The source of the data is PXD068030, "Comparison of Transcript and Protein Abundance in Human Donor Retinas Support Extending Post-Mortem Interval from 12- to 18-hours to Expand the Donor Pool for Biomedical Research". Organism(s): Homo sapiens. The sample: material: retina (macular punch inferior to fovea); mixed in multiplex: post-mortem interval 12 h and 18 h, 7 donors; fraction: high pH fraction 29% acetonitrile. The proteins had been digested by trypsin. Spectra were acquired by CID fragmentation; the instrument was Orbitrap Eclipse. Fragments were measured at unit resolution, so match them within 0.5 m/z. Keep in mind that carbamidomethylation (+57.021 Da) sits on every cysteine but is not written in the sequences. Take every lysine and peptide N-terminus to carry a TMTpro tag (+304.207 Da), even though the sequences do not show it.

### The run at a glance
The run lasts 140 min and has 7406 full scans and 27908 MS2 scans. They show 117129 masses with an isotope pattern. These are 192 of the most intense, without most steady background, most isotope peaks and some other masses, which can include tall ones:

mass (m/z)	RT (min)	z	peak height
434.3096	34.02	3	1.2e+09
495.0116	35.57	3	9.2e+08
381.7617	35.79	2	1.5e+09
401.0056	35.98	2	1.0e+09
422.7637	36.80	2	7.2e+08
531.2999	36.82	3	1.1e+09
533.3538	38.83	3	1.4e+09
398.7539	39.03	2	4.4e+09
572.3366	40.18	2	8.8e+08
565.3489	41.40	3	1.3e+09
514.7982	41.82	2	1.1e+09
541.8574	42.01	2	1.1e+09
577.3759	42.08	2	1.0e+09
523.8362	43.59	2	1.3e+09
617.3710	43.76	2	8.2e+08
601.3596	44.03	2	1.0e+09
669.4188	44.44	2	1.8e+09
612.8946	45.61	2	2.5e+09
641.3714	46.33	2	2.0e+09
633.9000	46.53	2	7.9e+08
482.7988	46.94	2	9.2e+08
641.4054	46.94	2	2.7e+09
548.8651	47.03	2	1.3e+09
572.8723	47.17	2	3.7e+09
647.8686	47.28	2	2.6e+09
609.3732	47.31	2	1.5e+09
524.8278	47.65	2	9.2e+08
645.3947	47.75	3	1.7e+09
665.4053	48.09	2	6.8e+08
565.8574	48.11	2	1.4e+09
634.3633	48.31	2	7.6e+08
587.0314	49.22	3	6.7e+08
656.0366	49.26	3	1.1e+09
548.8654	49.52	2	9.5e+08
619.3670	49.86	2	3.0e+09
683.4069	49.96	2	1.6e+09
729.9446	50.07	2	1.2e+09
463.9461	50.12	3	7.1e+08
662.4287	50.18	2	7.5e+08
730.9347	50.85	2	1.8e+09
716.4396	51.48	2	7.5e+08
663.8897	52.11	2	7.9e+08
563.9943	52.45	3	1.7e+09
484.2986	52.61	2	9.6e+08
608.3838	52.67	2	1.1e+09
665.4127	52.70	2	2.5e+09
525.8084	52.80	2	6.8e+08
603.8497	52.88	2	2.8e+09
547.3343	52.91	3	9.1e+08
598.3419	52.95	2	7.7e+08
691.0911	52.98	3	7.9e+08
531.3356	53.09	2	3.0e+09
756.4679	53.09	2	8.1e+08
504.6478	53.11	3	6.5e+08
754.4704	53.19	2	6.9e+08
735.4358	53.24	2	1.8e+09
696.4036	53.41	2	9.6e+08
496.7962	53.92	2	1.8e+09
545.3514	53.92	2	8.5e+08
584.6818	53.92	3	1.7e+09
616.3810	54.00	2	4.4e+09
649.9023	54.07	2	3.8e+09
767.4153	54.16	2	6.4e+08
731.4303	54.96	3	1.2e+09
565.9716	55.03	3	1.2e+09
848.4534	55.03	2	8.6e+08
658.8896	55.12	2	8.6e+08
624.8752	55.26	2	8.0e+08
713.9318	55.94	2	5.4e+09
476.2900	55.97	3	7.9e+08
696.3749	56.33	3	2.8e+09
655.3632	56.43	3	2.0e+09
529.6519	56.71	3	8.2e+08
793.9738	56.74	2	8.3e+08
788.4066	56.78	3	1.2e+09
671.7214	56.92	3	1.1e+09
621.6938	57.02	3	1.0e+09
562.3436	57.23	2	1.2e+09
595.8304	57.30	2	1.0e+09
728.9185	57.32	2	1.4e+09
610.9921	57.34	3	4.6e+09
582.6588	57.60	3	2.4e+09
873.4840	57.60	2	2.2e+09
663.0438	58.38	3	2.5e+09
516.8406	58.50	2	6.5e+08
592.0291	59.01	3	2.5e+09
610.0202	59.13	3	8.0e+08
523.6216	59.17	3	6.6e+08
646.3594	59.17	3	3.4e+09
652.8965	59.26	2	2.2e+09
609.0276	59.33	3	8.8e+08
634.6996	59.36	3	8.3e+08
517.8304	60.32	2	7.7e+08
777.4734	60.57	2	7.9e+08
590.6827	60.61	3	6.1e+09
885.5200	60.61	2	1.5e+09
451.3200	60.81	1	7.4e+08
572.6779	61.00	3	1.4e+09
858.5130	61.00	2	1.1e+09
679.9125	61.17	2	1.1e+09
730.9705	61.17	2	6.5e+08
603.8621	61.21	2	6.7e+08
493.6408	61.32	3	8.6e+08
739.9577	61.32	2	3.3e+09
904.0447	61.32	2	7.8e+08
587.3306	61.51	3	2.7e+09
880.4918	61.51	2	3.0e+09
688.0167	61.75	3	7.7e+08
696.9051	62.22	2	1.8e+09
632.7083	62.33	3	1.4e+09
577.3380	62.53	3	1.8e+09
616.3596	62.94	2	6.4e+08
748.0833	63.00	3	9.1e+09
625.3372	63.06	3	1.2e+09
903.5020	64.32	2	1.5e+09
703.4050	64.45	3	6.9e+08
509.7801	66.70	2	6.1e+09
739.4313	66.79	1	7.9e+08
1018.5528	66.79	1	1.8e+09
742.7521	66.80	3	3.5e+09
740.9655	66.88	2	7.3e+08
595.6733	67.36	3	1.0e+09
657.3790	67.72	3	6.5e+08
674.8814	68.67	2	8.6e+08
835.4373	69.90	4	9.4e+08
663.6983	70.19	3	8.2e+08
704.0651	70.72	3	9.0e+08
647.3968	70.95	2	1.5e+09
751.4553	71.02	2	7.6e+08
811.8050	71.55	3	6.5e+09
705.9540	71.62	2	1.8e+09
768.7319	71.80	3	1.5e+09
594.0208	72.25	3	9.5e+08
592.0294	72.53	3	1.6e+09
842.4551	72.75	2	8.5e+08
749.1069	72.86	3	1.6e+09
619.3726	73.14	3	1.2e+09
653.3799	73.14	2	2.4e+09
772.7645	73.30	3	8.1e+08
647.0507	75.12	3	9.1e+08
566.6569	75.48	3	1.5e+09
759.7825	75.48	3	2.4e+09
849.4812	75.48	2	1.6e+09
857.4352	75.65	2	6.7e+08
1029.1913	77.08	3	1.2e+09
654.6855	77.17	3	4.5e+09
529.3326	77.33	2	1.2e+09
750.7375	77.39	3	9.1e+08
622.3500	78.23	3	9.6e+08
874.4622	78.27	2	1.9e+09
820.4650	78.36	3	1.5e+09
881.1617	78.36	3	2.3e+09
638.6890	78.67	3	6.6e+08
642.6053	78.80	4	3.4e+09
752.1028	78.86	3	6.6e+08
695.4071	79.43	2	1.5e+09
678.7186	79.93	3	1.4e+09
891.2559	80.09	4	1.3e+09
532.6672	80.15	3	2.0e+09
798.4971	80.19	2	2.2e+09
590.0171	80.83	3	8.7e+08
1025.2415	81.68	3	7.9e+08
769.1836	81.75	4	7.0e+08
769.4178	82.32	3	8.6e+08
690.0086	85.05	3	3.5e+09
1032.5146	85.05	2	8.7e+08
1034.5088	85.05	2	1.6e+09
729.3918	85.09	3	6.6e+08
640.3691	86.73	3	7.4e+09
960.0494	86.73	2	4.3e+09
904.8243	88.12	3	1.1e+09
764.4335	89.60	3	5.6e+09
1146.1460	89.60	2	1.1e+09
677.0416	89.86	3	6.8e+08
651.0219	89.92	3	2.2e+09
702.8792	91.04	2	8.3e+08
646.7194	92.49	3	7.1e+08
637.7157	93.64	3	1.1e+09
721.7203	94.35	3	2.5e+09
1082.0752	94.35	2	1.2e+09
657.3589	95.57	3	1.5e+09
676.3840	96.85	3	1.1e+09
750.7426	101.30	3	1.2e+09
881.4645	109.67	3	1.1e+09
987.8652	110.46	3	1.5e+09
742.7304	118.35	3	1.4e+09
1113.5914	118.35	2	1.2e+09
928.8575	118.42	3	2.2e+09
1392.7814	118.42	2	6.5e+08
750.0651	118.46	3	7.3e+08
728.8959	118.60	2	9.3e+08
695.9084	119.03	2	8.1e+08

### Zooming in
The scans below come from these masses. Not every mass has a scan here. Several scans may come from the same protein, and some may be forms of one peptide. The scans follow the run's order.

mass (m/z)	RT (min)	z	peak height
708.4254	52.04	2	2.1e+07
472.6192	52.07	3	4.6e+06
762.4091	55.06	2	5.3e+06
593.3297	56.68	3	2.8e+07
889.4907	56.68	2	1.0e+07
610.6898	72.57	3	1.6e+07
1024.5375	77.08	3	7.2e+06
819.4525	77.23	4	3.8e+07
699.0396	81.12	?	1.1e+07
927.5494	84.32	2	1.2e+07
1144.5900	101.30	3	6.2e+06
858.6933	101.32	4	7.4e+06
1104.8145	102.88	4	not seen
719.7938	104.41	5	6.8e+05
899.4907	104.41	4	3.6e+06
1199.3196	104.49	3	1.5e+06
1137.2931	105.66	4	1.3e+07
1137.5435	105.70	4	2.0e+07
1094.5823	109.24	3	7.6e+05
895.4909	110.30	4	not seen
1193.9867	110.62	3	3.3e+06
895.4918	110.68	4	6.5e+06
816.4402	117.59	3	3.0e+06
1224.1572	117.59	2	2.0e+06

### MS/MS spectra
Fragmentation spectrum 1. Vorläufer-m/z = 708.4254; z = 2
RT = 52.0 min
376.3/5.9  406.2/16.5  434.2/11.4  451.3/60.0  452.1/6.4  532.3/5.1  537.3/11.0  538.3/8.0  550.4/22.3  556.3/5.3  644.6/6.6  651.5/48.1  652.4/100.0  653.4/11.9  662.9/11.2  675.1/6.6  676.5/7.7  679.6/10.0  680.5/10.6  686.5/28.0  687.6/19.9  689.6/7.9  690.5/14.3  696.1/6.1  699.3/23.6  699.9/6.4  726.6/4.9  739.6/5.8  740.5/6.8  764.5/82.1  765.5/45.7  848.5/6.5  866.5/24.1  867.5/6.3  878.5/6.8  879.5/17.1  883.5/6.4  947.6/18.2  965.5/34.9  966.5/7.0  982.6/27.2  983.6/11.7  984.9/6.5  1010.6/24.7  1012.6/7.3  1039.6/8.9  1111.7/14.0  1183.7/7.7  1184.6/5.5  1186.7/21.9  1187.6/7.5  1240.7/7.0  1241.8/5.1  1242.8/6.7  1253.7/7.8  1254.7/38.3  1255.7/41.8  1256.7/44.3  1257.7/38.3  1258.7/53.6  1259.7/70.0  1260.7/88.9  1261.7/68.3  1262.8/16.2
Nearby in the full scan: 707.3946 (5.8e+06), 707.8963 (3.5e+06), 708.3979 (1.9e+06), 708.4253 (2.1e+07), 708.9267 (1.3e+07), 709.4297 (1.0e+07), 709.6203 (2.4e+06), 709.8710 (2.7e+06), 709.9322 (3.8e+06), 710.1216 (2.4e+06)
Interpreted peaks: 652.4 = b3; 764.5 = y4; 451.3 = y1; 651.5 = y3; 965.5 = b6; 1010.6 = y6; 866.5 = b5; 699.3 = prec-H2O 2+; 550.4 = y2; 879.5 = y5; 406.2 = b1; 653.4 = b3 isotope; 537.3 = b2; 966.5 = b6 isotope; 848.5 = b5-H2O; 452.1 = y1 isotope; 867.5 = b5 isotope
Peptide: TMDITVK (99%)

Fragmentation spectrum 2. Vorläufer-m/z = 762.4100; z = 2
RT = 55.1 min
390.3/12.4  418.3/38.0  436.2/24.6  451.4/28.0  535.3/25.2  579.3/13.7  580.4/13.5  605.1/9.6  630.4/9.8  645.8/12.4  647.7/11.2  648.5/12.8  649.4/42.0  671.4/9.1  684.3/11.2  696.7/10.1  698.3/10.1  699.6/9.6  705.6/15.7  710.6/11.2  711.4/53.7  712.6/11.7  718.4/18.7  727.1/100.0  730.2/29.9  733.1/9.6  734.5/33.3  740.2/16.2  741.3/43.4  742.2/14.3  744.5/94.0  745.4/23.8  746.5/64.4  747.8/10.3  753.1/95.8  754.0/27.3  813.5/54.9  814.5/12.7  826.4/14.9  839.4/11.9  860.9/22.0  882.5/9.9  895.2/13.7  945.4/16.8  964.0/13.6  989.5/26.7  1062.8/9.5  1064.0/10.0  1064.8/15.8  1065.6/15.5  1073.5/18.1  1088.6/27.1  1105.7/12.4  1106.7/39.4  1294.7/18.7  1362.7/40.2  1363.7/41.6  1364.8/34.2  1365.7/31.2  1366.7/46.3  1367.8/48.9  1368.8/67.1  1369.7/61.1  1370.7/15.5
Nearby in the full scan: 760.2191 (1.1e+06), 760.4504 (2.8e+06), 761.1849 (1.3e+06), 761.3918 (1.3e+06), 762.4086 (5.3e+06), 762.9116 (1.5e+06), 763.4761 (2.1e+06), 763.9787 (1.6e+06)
Interpreted peaks: 753.1 = prec-H2O 2+; 813.5 = b4; 711.4 = y3; 451.4 = y1; 1088.6 = y6; 989.5 = y5; 535.3 = b2; 436.2 = b1; 1073.5 = b6; 826.4 = y4; 580.4 = y2; 814.5 = b4 isotope; 712.6 = y3 isotope; 698.3 = b3
Peptide: MVYDMEK (99%)

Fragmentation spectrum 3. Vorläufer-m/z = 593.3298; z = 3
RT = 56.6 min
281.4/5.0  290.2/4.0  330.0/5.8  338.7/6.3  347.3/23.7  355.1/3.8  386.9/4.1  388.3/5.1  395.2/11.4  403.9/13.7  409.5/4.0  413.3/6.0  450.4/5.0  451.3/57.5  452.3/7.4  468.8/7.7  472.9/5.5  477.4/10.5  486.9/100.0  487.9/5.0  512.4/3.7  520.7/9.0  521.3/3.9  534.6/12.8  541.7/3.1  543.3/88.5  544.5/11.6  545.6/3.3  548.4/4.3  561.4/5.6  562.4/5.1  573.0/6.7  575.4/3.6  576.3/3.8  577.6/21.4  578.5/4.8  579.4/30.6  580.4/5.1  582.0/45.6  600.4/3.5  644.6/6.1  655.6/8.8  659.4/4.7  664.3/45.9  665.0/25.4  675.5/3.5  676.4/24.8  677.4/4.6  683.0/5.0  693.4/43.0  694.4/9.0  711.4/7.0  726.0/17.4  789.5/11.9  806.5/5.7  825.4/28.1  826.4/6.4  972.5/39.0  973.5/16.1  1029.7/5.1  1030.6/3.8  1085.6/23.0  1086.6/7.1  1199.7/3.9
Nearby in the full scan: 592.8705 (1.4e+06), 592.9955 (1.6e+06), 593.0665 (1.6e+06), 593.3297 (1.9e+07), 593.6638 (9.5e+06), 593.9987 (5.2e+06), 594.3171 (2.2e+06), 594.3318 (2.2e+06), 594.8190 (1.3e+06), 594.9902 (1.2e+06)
Interpreted peaks: 486.9 = b5 2+; 543.3 = b6 2+; 451.3 = y1; 664.3 = b8 2+; 693.4 = y3; 972.5 = b5; 579.4 = y2; 825.4 = b4; 676.4 = y3-NH3; 347.3 = y3 2+; 1085.6 = b6; 973.5 = b5 isotope; 403.9 = y4 2+; 534.6 = y6 2+ or b6-H2O 2+; 789.5 = y4-NH3; 395.2 = y4-NH3 2+ or y4-H2O 2+; 477.4 = y5 2+; 694.4 = y3 isotope; 655.6 = b8-H2O 2+; 452.3 = y1 isotope; 1086.6 = b6 isotope; 711.4 = b3; 826.4 = b4 isotope; 413.3 = b4 2+; 806.5 = y4; 561.4 = y2-H2O; 580.4 = y2 isotope; 677.4 = y3-NH3 isotope; 548.4 = b2; 290.2 = y2 2+; 1199.7 = b7; 600.4 = b7 2+; 675.5 = y3-H2O
Peptide: ENYNFLNQK (99%)

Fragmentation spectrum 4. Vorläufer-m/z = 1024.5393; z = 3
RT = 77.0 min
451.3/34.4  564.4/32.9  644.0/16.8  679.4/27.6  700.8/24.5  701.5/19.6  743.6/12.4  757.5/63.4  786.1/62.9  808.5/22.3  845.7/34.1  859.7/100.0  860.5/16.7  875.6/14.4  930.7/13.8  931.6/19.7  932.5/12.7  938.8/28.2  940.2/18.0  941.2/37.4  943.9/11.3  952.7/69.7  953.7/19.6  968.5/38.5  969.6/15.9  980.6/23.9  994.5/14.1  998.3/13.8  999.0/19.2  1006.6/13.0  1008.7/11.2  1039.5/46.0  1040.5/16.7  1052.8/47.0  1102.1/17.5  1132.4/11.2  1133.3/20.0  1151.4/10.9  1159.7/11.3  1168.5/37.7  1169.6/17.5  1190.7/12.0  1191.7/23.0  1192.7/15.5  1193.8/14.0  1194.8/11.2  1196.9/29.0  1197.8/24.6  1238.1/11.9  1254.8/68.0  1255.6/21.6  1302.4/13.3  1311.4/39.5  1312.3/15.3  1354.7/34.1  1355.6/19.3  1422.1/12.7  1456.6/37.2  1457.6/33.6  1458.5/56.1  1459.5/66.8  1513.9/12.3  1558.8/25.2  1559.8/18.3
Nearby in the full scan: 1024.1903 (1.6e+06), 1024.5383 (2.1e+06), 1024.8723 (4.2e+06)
Interpreted peaks: 859.7 = b10 2+; 952.7 = b11 2+; 1254.8 = b16 2+; 757.5 = b8 2+; 786.1 = b9 2+; 1052.8 = b13 2+; 1039.5 = y6; 1311.4 = b17 2+; 968.5 = y5; 1168.5 = y7; 451.3 = y1; 1354.7 = y8; 564.4 = y2; 679.4 = y3; 1558.8 = y10; 700.8 = b7 2+; 808.5 = y4; 1355.6 = y8 isotope; 1559.8 = y10 isotope; 1169.6 = y7 isotope; 644.0 = b6 2+; 1040.5 = y6 isotope; 969.6 = y5 isotope; 1302.4 = b17-H2O 2+; 1513.9 = b8
Peptide: KEFSGENLGFWEACEDLK (99%)

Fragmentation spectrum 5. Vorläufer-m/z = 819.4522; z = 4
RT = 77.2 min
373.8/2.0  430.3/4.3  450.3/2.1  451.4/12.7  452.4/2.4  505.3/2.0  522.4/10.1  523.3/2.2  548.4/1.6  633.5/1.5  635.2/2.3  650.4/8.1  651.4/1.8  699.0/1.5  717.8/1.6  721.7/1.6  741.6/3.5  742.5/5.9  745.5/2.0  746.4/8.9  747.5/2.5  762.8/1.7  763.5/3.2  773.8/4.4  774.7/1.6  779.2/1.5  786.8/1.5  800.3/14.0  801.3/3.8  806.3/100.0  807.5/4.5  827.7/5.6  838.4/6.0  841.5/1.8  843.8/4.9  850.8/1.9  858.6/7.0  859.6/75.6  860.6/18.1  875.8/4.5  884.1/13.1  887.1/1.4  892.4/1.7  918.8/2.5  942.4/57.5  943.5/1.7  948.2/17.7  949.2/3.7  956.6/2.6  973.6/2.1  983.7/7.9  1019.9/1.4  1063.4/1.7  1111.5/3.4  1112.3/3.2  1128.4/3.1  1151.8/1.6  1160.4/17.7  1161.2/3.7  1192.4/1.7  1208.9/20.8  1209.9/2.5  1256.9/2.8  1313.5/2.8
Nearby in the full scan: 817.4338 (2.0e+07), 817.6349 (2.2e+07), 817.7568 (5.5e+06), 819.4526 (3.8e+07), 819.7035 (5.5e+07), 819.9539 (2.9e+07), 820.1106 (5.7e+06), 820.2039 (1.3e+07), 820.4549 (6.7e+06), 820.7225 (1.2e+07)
Interpreted peaks: 806.3 = y20 3+; 859.6 = b5; 1208.9 = y20 2+; 860.6 = b5 isotope; 1160.4 = y19 2+; 800.3 = y20-H2O 3+; 451.4 = y1; 522.4 = y2; 746.4 = b4; 650.4 = y3; 1111.5 = y18 2+; 763.5 = y4; 956.6 = b6; 747.5 = b4 isotope; 452.4 = y1 isotope; 523.3 = y2 isotope; 505.3 = b2; 651.4 = y3 isotope
Peptide: AELQLPPPPPPGHYGAWAAQELQAK (99%)

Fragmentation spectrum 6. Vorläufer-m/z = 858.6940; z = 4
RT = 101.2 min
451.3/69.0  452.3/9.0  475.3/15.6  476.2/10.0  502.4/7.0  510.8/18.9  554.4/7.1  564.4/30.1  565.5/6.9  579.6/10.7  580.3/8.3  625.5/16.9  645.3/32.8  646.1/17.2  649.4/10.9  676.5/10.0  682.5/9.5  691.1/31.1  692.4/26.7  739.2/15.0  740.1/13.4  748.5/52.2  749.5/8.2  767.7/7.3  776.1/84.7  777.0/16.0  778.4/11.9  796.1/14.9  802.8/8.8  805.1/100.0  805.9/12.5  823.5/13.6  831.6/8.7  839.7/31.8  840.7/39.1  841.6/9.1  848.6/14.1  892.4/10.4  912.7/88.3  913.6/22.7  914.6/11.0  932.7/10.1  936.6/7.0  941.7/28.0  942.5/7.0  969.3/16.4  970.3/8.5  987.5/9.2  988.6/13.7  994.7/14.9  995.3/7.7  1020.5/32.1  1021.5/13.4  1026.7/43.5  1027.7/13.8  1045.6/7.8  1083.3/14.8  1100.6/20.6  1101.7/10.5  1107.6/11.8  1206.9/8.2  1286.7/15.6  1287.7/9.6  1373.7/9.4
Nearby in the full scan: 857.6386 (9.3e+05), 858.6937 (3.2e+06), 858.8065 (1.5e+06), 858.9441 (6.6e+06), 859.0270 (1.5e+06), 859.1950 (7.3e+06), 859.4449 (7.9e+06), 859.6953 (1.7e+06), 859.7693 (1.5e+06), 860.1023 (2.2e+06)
Interpreted peaks: 805.1 = b12 2+; 912.7 = y13 2+; 776.1 = y10 2+; 451.3 = y1; 748.5 = b11 2+; 1026.7 = y15 2+; 840.7 = y11 2+; 1020.5 = b7; 839.7 = b13-H2O 2+; 691.1 = b10 2+; 564.4 = y2; 941.7 = b15 2+; 692.4 = y3; 969.3 = y14 2+; 1083.3 = y16 2+; 848.6 = b13 2+; 823.5 = y4; 1021.5 = b7 isotope; 778.4 = b4; 1107.6 = b8; 649.4 = b3; 892.4 = b5; 452.3 = y1 isotope; 1206.9 = y18 2+; 554.4 = b8 2+; 936.6 = y5; 565.5 = y2 isotope
Peptide: ACIENGASCIDISGEPQFLELMQLK (99%)

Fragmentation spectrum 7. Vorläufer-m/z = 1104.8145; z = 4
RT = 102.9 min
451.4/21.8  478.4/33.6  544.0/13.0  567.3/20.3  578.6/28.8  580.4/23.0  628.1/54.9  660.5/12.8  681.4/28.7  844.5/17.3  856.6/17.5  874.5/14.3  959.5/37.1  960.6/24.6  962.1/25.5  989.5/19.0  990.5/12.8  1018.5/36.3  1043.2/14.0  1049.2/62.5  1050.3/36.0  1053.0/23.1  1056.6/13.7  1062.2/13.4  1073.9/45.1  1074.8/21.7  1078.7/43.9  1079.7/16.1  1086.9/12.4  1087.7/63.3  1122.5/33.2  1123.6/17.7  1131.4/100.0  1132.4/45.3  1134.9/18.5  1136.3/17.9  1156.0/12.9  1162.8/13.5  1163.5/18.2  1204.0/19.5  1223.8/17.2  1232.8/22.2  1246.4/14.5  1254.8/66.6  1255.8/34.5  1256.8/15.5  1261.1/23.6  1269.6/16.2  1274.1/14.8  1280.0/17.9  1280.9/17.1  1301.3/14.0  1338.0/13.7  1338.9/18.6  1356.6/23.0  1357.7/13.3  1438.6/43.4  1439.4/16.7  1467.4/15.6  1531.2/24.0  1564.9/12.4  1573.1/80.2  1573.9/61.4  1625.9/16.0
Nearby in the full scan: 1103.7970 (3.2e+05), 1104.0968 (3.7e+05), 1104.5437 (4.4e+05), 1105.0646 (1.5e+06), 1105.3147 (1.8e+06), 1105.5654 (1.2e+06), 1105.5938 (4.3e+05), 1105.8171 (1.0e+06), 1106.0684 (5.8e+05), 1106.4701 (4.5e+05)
Interpreted peaks: 1131.4 = b18 2+; 1573.1 = y25 2+; 1254.8 = b9-H2O; 1049.2 = y25 3+; 1073.9 = b17 2+; 1078.7 = y16 2+; 1438.6 = b24 2+; 959.5 = y5; 1255.8 = b9-H2O isotope; 1122.5 = y6; 681.4 = y3; 960.6 = y5 isotope; 1531.2 = b26 2+; 1356.6 = y8; 580.4 = y2; 451.4 = y1; 1136.3 = y17 2+; 1123.6 = y6 isotope; 856.6 = b5-H2O; 844.5 = y4; 1269.6 = y7; 874.5 = b5; 1357.7 = y8 isotope; 660.5 = b3; 1086.9 = b7
Peptide: ELILTVLSVPPHEADNLDPSDDSLGQSFYDYTEK (99%)

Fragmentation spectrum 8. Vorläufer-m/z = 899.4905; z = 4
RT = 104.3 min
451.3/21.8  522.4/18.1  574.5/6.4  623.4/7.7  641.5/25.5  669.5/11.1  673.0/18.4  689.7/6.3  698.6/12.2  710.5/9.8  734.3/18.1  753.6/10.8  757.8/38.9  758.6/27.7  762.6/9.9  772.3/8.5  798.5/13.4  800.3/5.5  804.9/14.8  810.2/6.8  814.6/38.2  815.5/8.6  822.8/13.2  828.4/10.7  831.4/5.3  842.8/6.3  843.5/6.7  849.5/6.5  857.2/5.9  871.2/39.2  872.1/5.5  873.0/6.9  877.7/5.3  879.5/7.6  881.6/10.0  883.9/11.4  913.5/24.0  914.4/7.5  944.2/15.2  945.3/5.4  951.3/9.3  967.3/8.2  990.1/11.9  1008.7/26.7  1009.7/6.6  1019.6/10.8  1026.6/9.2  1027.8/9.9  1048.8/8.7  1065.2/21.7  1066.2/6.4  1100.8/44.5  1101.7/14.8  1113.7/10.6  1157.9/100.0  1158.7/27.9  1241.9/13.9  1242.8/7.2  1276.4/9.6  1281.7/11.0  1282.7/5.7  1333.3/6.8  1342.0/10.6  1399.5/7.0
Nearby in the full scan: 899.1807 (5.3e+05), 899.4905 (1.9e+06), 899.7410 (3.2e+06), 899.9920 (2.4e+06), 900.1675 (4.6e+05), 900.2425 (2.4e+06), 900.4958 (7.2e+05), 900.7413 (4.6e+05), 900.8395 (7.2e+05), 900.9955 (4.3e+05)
Interpreted peaks: 1157.9 = b19 2+; 1100.8 = b18 2+; 871.2 = b14 2+; 757.8 = b12 2+; 814.6 = b13 2+; 1008.7 = b16 2+; 641.5 = y9 2+; 913.5 = y5; 451.3 = y1; 1065.2 = b17 2+; 673.0 = b10 2+; 522.4 = y2; 1241.9 = b21 2+; 798.5 = y4; 698.6 = y10 2+; 669.5 = y3; 1281.7 = y9; 1113.7 = y7; 1342.0 = b23 2+; 710.5 = b4-H2O; 1276.4 = b22-H2O 2+; 951.3 = b15 2+; 1026.6 = y6; 623.4 = b9 2+; 914.4 = y5 isotope; 1399.5 = b24 2+; 1282.7 = y9 isotope
Peptide: LGRPTLSSEVGIIICDIANPASLDEM[+15.9949]AK (99%)

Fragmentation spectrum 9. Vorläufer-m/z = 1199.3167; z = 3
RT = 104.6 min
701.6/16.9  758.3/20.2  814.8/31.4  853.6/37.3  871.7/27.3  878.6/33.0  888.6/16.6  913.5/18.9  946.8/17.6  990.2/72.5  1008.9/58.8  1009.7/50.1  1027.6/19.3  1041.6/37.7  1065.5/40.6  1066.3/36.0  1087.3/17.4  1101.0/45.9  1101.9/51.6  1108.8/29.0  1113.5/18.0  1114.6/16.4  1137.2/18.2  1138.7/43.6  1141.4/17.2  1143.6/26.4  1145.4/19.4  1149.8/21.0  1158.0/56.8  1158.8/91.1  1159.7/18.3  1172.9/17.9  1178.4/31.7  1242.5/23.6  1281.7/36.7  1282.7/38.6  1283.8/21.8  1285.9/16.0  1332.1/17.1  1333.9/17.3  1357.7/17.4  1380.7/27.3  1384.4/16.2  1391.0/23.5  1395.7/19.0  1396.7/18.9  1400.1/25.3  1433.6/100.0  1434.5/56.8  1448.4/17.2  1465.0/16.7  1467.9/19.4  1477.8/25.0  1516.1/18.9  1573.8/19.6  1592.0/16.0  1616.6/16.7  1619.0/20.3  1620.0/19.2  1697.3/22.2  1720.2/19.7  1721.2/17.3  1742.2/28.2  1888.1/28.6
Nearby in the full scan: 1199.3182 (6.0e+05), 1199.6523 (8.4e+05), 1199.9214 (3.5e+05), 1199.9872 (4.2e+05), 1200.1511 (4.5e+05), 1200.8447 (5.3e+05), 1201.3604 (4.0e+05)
Interpreted peaks: 1008.9 = b16 2+; 1158.0 = b19 2+; 1101.0 = b18 2+; 1065.5 = b17 2+; 1281.7 = y9; 1742.2 = b14; 871.7 = b14 2+; 1400.1 = b24 2+; 1242.5 = b21 2+; 1395.7 = y10; 1396.7 = y10 isotope; 1516.1 = b12; 913.5 = y5; 1113.5 = y7; 1285.9 = b22 2+
Peptide: LGR[+0.9840]PTLSSEVGIIICDIANPASLDEM[+15.9949]AK (20%); or LGRPTLSSEVGIIICDIAN[+0.9840]PASLDEM[+15.9949]AK (15%)

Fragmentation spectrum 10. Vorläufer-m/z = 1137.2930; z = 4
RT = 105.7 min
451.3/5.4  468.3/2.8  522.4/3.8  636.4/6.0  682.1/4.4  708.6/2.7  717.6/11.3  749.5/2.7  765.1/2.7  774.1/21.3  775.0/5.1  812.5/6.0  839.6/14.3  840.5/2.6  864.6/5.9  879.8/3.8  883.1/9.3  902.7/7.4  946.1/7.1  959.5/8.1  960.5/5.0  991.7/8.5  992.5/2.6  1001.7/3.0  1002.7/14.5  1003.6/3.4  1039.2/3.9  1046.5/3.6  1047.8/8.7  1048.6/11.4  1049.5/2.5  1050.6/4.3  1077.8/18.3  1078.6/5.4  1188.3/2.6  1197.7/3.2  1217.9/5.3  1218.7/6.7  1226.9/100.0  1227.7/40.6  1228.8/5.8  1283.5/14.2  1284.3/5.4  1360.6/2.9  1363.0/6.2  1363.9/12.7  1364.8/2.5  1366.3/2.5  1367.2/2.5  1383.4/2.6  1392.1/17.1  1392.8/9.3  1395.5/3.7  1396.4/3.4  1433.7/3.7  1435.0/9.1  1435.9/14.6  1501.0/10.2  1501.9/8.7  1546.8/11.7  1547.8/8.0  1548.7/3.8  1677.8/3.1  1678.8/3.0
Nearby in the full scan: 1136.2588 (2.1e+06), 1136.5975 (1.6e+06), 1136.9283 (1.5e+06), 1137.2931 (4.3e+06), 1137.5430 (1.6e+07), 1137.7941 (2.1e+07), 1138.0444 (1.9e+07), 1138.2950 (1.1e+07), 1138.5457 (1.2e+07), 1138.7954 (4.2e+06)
Interpreted peaks: 1226.9 = y18 2+; 774.1 = b11 2+; 1077.8 = y15 2+; 1392.1 = y21 2+; 839.6 = b12 2+; 1283.5 = y19 2+; 1546.8 = b11; 717.6 = b10 2+; 1501.0 = y23 2+; 883.1 = b13 2+; 1435.0 = y22 2+; 991.7 = b15 2+; 959.5 = b5; 1547.8 = b11 isotope; 636.4 = y3; 812.5 = b4; 864.6 = y5; 451.3 = y1; 960.5 = b5 isotope; 1050.6 = y6; 522.4 = y2; 1433.7 = b10; 1046.5 = b6; 1197.7 = y7; 1677.8 = b12; 1678.8 = b12 isotope; 468.3 = b1; 749.5 = y4
Peptide: YSEQFSSNDAIMSGCLPSNPWITDDTQFWDLNAK (99%)

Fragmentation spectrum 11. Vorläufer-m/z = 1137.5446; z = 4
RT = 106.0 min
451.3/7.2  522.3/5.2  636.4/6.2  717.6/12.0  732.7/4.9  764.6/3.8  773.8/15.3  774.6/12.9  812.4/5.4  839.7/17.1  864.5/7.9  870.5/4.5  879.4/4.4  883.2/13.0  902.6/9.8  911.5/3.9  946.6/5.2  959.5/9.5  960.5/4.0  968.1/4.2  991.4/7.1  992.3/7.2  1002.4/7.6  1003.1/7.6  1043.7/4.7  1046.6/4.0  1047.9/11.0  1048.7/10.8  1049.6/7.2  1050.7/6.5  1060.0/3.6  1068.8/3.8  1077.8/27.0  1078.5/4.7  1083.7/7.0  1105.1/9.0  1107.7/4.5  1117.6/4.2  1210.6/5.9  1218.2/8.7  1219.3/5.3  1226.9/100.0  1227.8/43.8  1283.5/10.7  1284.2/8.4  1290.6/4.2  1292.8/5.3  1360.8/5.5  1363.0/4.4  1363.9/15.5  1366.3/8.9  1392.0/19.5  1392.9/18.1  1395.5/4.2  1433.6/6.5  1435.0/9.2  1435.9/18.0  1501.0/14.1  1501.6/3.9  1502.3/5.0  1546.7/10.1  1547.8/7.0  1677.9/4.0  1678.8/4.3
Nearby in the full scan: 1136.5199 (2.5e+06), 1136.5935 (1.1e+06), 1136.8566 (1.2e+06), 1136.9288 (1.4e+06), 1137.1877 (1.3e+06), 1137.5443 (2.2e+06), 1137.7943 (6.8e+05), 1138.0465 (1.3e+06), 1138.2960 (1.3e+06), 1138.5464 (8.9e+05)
Interpreted peaks: 1226.9 = y18 2+; 1077.8 = y15 2+; 1392.0 = y21 2+; 839.7 = b12 2+; 773.8 = b11 2+; 1501.0 = y23 2+; 883.2 = b13 2+; 717.6 = b10 2+; 1047.9 = b16 2+; 1283.5 = y19 2+; 1546.7 = b11; 959.5 = b5; 1435.0 = y22 2+; 864.5 = y5; 451.3 = y1; 1547.8 = b11 isotope; 1433.6 = b10; 636.4 = y3; 812.4 = b4; 522.3 = y2; 879.4 = y12 2+; 1678.8 = b12 isotope; 960.5 = b5 isotope; 1046.6 = b6; 1677.9 = b12
Peptide: YSEQFSSNDAIMSGCLPSNPWITDDTQFWDLNAK as its M+1 isotope (95%)

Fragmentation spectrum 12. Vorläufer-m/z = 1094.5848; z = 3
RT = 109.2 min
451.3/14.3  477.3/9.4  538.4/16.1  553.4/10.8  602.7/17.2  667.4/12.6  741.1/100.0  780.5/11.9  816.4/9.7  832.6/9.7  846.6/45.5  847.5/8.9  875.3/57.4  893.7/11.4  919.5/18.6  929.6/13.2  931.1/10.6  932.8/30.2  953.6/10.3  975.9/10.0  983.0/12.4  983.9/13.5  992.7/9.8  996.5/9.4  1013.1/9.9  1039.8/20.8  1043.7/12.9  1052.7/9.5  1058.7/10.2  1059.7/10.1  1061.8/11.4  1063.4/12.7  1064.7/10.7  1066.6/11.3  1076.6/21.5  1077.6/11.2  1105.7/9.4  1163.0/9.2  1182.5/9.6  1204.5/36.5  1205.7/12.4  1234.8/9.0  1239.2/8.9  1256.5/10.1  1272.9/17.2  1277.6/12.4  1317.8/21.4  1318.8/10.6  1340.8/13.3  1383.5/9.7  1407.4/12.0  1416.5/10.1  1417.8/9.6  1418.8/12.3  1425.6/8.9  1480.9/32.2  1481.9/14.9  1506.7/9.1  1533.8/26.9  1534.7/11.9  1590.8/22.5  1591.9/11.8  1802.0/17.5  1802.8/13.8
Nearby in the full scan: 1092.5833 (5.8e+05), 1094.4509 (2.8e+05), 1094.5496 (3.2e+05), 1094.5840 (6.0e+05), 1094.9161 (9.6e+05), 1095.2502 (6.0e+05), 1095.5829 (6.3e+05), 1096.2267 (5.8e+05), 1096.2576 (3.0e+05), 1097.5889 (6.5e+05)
Interpreted peaks: 741.1 = y10 2+; 875.3 = y13 2+; 846.6 = y12 2+; 1204.5 = b7; 1480.9 = y10; 932.8 = y14 2+; 1533.8 = b10; 1590.8 = b11; 1317.8 = b8; 1039.8 = y16 2+; 919.5 = b5; 1802.0 = b13; 538.4 = y2; 1481.9 = y10 isotope; 451.3 = y1; 1802.8 = b13 isotope; 667.4 = y3; 983.0 = y15 2+; 1205.7 = b7 isotope; 1418.8 = b9; 1407.4 = b22-H2O 2+; 780.5 = y4; 1534.7 = b10 isotope; 1591.9 = b11 isotope; 893.7 = y5; 1318.8 = b8 isotope; 1416.5 = b22 2+ or y22-NH3 2+; 992.7 = y6; 1182.5 = y18 2+; 1105.7 = b6 or y7-H2O
Peptide: EEDLQWVLTDGPNPPYMVLLESK (99%)

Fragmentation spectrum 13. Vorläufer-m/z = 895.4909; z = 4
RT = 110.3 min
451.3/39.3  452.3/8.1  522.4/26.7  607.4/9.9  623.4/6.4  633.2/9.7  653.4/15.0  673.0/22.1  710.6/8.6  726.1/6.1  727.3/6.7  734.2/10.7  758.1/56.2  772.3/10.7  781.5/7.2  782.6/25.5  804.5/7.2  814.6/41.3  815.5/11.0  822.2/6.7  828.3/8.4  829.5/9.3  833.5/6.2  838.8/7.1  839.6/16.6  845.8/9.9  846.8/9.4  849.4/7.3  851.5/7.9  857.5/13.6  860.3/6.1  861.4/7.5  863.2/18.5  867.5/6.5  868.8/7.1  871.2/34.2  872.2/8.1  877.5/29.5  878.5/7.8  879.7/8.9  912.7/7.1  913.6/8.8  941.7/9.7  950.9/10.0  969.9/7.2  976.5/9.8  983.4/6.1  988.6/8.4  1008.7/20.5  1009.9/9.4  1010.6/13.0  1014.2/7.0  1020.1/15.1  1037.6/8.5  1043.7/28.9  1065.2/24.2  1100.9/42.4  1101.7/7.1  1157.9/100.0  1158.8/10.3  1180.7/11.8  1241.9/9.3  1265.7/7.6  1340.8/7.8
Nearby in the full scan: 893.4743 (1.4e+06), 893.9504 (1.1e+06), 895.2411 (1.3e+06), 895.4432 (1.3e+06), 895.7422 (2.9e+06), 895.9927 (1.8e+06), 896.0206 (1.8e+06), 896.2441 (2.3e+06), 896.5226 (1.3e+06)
Compared with scan 8, the neutral mass is about 16.00 Da lighter. The peaks in common include scan 8's b15 2+, b16 2+, b17 2+, b18 2+, b19 2+, b21 2+, y1 and y2. Shifted by that mass: that scan's y3 to 653.4, y6 to 1010.6, y9 to 1265.7.
Interpreted peaks: 1157.9 = b19 2+; 758.1 = b12 2+; 1100.9 = b18 2+; 814.6 = b13 2+; 451.3 = y1; 871.2 = b14 2+; 522.4 = y2; 782.6 = y4 or y12 2+; 1065.2 = b17 2+; 673.0 = b10 2+; 1008.7 = b16 2+; 653.4 = y3; 1010.6 = y6; 950.9 = b15 2+; 976.5 = y15 2+; 1241.9 = b21 2+; 829.5 = b5; 452.3 = y1 isotope; 1265.7 = y9; 623.4 = b9 2+; 726.1 = y11 2+
Peptide: LGRPTLSSEVGIIICDIANPASLDEMAK (99%)

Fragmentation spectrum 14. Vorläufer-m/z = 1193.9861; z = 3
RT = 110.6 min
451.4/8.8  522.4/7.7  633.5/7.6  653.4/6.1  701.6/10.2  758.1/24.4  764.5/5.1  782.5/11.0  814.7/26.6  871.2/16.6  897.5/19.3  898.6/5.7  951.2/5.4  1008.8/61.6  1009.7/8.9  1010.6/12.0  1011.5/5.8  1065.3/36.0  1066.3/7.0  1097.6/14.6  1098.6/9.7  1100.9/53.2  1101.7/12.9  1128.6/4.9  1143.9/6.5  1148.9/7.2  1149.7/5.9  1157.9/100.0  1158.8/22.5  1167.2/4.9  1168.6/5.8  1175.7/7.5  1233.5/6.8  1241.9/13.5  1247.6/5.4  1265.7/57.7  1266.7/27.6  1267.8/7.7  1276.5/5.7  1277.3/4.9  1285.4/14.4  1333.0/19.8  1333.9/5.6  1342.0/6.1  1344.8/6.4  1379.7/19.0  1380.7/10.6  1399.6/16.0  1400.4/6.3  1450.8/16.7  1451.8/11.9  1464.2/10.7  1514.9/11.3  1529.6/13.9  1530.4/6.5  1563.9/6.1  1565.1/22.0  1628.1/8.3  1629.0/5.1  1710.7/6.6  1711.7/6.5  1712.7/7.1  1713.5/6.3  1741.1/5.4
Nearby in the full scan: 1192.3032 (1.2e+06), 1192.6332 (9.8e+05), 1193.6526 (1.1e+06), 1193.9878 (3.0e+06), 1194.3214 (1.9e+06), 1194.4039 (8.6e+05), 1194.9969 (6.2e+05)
Interpreted peaks: 1157.9 = b19 2+; 1008.8 = b16 2+; 1265.7 = y9; 1100.9 = b18 2+; 1065.3 = b17 2+; 1266.7 = y9 isotope; 814.7 = b13 2+; 758.1 = b12 2+; 1565.1 = b27 2+; 1333.0 = b23-H2O 2+; 897.5 = y5; 1379.7 = y10; 1450.8 = y11; 871.2 = b14 2+; 1399.6 = b24 2+; 1097.6 = y7; 1285.4 = b22 2+; 1529.6 = b26 2+; 1241.9 = b21 2+; 1010.6 = y6; 1451.8 = y11 isotope; 1514.9 = b12; 782.5 = y4; 1464.2 = b25 2+; 1380.7 = y10 isotope; 701.6 = b11 2+; 1098.6 = y7 isotope; 451.4 = y1; 1628.1 = b13; 522.4 = y2; 633.5 = y9 2+; 1344.8 = b10; 653.4 = y3; 1342.0 = b23 2+; 1563.9 = y12; 1168.6 = y8; 1011.5 = y6 isotope; 898.6 = y5 isotope; 951.2 = b15 2+; 1247.6 = y9-H2O; 1741.1 = b14; 764.5 = y4-H2O; 1629.0 = b13 isotope
Peptide: LGRPTLSSEVGIIICDIANPASLDEMAK as its M+1 isotope (98%)

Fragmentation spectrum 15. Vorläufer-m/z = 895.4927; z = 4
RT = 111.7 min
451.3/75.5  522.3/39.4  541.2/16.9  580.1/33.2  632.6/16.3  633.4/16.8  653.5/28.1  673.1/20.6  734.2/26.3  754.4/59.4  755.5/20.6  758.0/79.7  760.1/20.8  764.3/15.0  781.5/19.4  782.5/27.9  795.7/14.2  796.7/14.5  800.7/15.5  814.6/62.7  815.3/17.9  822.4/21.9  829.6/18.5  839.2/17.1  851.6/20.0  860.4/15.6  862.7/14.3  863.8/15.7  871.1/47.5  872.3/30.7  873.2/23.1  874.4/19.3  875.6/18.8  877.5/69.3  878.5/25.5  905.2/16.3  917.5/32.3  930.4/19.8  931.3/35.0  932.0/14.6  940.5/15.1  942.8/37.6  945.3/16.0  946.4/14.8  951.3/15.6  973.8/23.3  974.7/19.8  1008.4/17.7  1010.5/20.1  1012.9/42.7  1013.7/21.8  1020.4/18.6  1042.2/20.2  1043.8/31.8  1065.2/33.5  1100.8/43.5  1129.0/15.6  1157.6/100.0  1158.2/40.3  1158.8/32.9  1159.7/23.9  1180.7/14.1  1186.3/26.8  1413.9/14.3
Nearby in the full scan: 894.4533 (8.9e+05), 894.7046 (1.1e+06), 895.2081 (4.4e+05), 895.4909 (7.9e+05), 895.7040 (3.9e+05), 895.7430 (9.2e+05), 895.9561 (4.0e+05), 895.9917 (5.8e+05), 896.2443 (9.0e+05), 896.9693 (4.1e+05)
Same precursor as scan 13. The peaks in common include scan 13's b15 2+, b17 2+, b18 2+, b19 2+, y1, y2, y3 and y6.
Interpreted peaks: 1157.6 = b19 2+; 758.0 = b12 2+; 451.3 = y1; 814.6 = b13 2+; 871.1 = b14 2+; 1100.8 = b18 2+; 522.3 = y2; 1065.2 = b17 2+; 653.5 = y3; 782.5 = y4; 673.1 = b10 2+; 1010.5 = y6; 829.6 = b5; 633.4 = y9 2+; 951.3 = b15 2+
Peptide: LGRPTLSSEVGIIICDIANPASLDEMAK (99%)

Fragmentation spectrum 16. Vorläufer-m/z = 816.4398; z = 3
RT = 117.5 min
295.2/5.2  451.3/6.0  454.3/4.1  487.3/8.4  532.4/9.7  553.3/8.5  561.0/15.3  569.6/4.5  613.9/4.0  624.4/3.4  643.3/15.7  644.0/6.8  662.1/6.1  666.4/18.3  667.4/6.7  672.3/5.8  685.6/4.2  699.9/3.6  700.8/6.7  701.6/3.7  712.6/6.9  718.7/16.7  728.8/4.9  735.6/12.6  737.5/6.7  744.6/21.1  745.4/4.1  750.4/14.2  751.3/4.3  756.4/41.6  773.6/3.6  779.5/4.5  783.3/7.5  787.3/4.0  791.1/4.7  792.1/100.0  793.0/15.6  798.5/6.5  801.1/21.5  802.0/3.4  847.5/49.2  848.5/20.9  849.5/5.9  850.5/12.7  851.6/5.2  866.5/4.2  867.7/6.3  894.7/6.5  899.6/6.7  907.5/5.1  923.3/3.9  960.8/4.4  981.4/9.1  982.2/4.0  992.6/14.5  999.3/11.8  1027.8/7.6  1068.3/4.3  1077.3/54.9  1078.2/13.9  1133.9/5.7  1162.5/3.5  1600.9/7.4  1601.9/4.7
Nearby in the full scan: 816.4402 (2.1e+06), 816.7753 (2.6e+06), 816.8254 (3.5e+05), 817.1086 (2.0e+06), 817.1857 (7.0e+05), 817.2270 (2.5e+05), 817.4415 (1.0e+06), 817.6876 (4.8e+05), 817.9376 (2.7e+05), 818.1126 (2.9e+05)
Interpreted peaks: 792.1 = b13-H2O 2+; 1077.3 = b19 2+; 847.5 = y8; 801.1 = b13 2+; 744.6 = b12 2+; 848.5 = y8 isotope; 643.3 = b10 2+; 750.4 = y7; 850.5 = b5; 735.6 = b12-H2O 2+; 999.3 = b17 2+; 1027.8 = b18 2+; 1600.9 = b13; 737.5 = b4; 700.8 = b11 2+; 451.3 = y4; 1133.9 = b20 2+; 295.2 = y2; 851.6 = b5 isotope; 907.5 = b6; 1601.9 = b13 isotope; 751.3 = y7 isotope; 1162.5 = y11; 624.4 = b3
Peptide: GVYIIGSSGFDSIPADLGVIY (90%)

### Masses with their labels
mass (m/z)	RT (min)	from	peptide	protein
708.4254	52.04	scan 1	TMDITVK	RGS9
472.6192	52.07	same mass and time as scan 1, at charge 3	TMDITVK	RGS9
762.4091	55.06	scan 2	MVYDMEK	NCSTN
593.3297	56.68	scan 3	ENYNFLNQK	RGS9
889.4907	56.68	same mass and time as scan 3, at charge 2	ENYNFLNQK	RGS9
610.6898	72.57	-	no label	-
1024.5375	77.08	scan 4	KEFSGENLGFWEACEDLK	RGS9
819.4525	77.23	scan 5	AELQLPPPPPPGHYGAWAAQELQAK	SF3B2
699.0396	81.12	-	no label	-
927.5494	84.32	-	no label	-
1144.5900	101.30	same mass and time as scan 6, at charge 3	ACIENGASCIDISGEPQFLELMQLK	SCCPDH
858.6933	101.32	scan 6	ACIENGASCIDISGEPQFLELMQLK	SCCPDH
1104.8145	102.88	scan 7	ELILTVLSVPPHEADNLDPSDDSLGQSFYDYTEK	SNX27
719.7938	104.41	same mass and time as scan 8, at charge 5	LGRPTLSSEVGIIICDIANPASLDEM[+15.9949]AK	SCCPDH
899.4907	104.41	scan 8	LGRPTLSSEVGIIICDIANPASLDEM[+15.9949]AK	SCCPDH
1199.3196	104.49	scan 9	LGR[+0.9840]PTLSSEVGIIICDIANPASLDEM[+15.9949]AK (only a guess)	SCCPDH, if the peptide is right
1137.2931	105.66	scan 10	YSEQFSSNDAIMSGCLPSNPWITDDTQFWDLNAK	RGS9
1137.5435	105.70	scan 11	YSEQFSSNDAIMSGCLPSNPWITDDTQFWDLNAK as its M+1 isotope	RGS9
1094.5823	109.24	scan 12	EEDLQWVLTDGPNPPYMVLLESK	NCSTN
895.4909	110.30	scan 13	LGRPTLSSEVGIIICDIANPASLDEMAK	SCCPDH
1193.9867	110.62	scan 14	LGRPTLSSEVGIIICDIANPASLDEMAK as its M+1 isotope	SCCPDH
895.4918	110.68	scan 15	LGRPTLSSEVGIIICDIANPASLDEMAK	SCCPDH
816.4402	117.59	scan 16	GVYIIGSSGFDSIPADLGVIY	SCCPDH
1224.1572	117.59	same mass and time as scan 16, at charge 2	GVYIIGSSGFDSIPADLGVIY	SCCPDH

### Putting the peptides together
- Scans 1, 3, 4, 10 and 11: 4 peptides of Regulator of G-protein signaling 9 (RGS9, O75916). These scans cover residues 142-150, 253-286, 322-339 and 372-378 of its 674 residues.
- Scans 2 and 12: 2 peptides of Nicastrin (NCSTN, Q92542). These scans cover residues 79-101 and 343-349 of its 709 residues.
- Scans 6, 8, 13, 14, 15 and 16: 3 peptides of Saccharopine dehydrogenase-like oxidoreductase (SCCPDH, Q8NBX0). These scans cover residues 63-90, 112-136 and 145-165 of its 429 residues. Scan 9 may belong here too.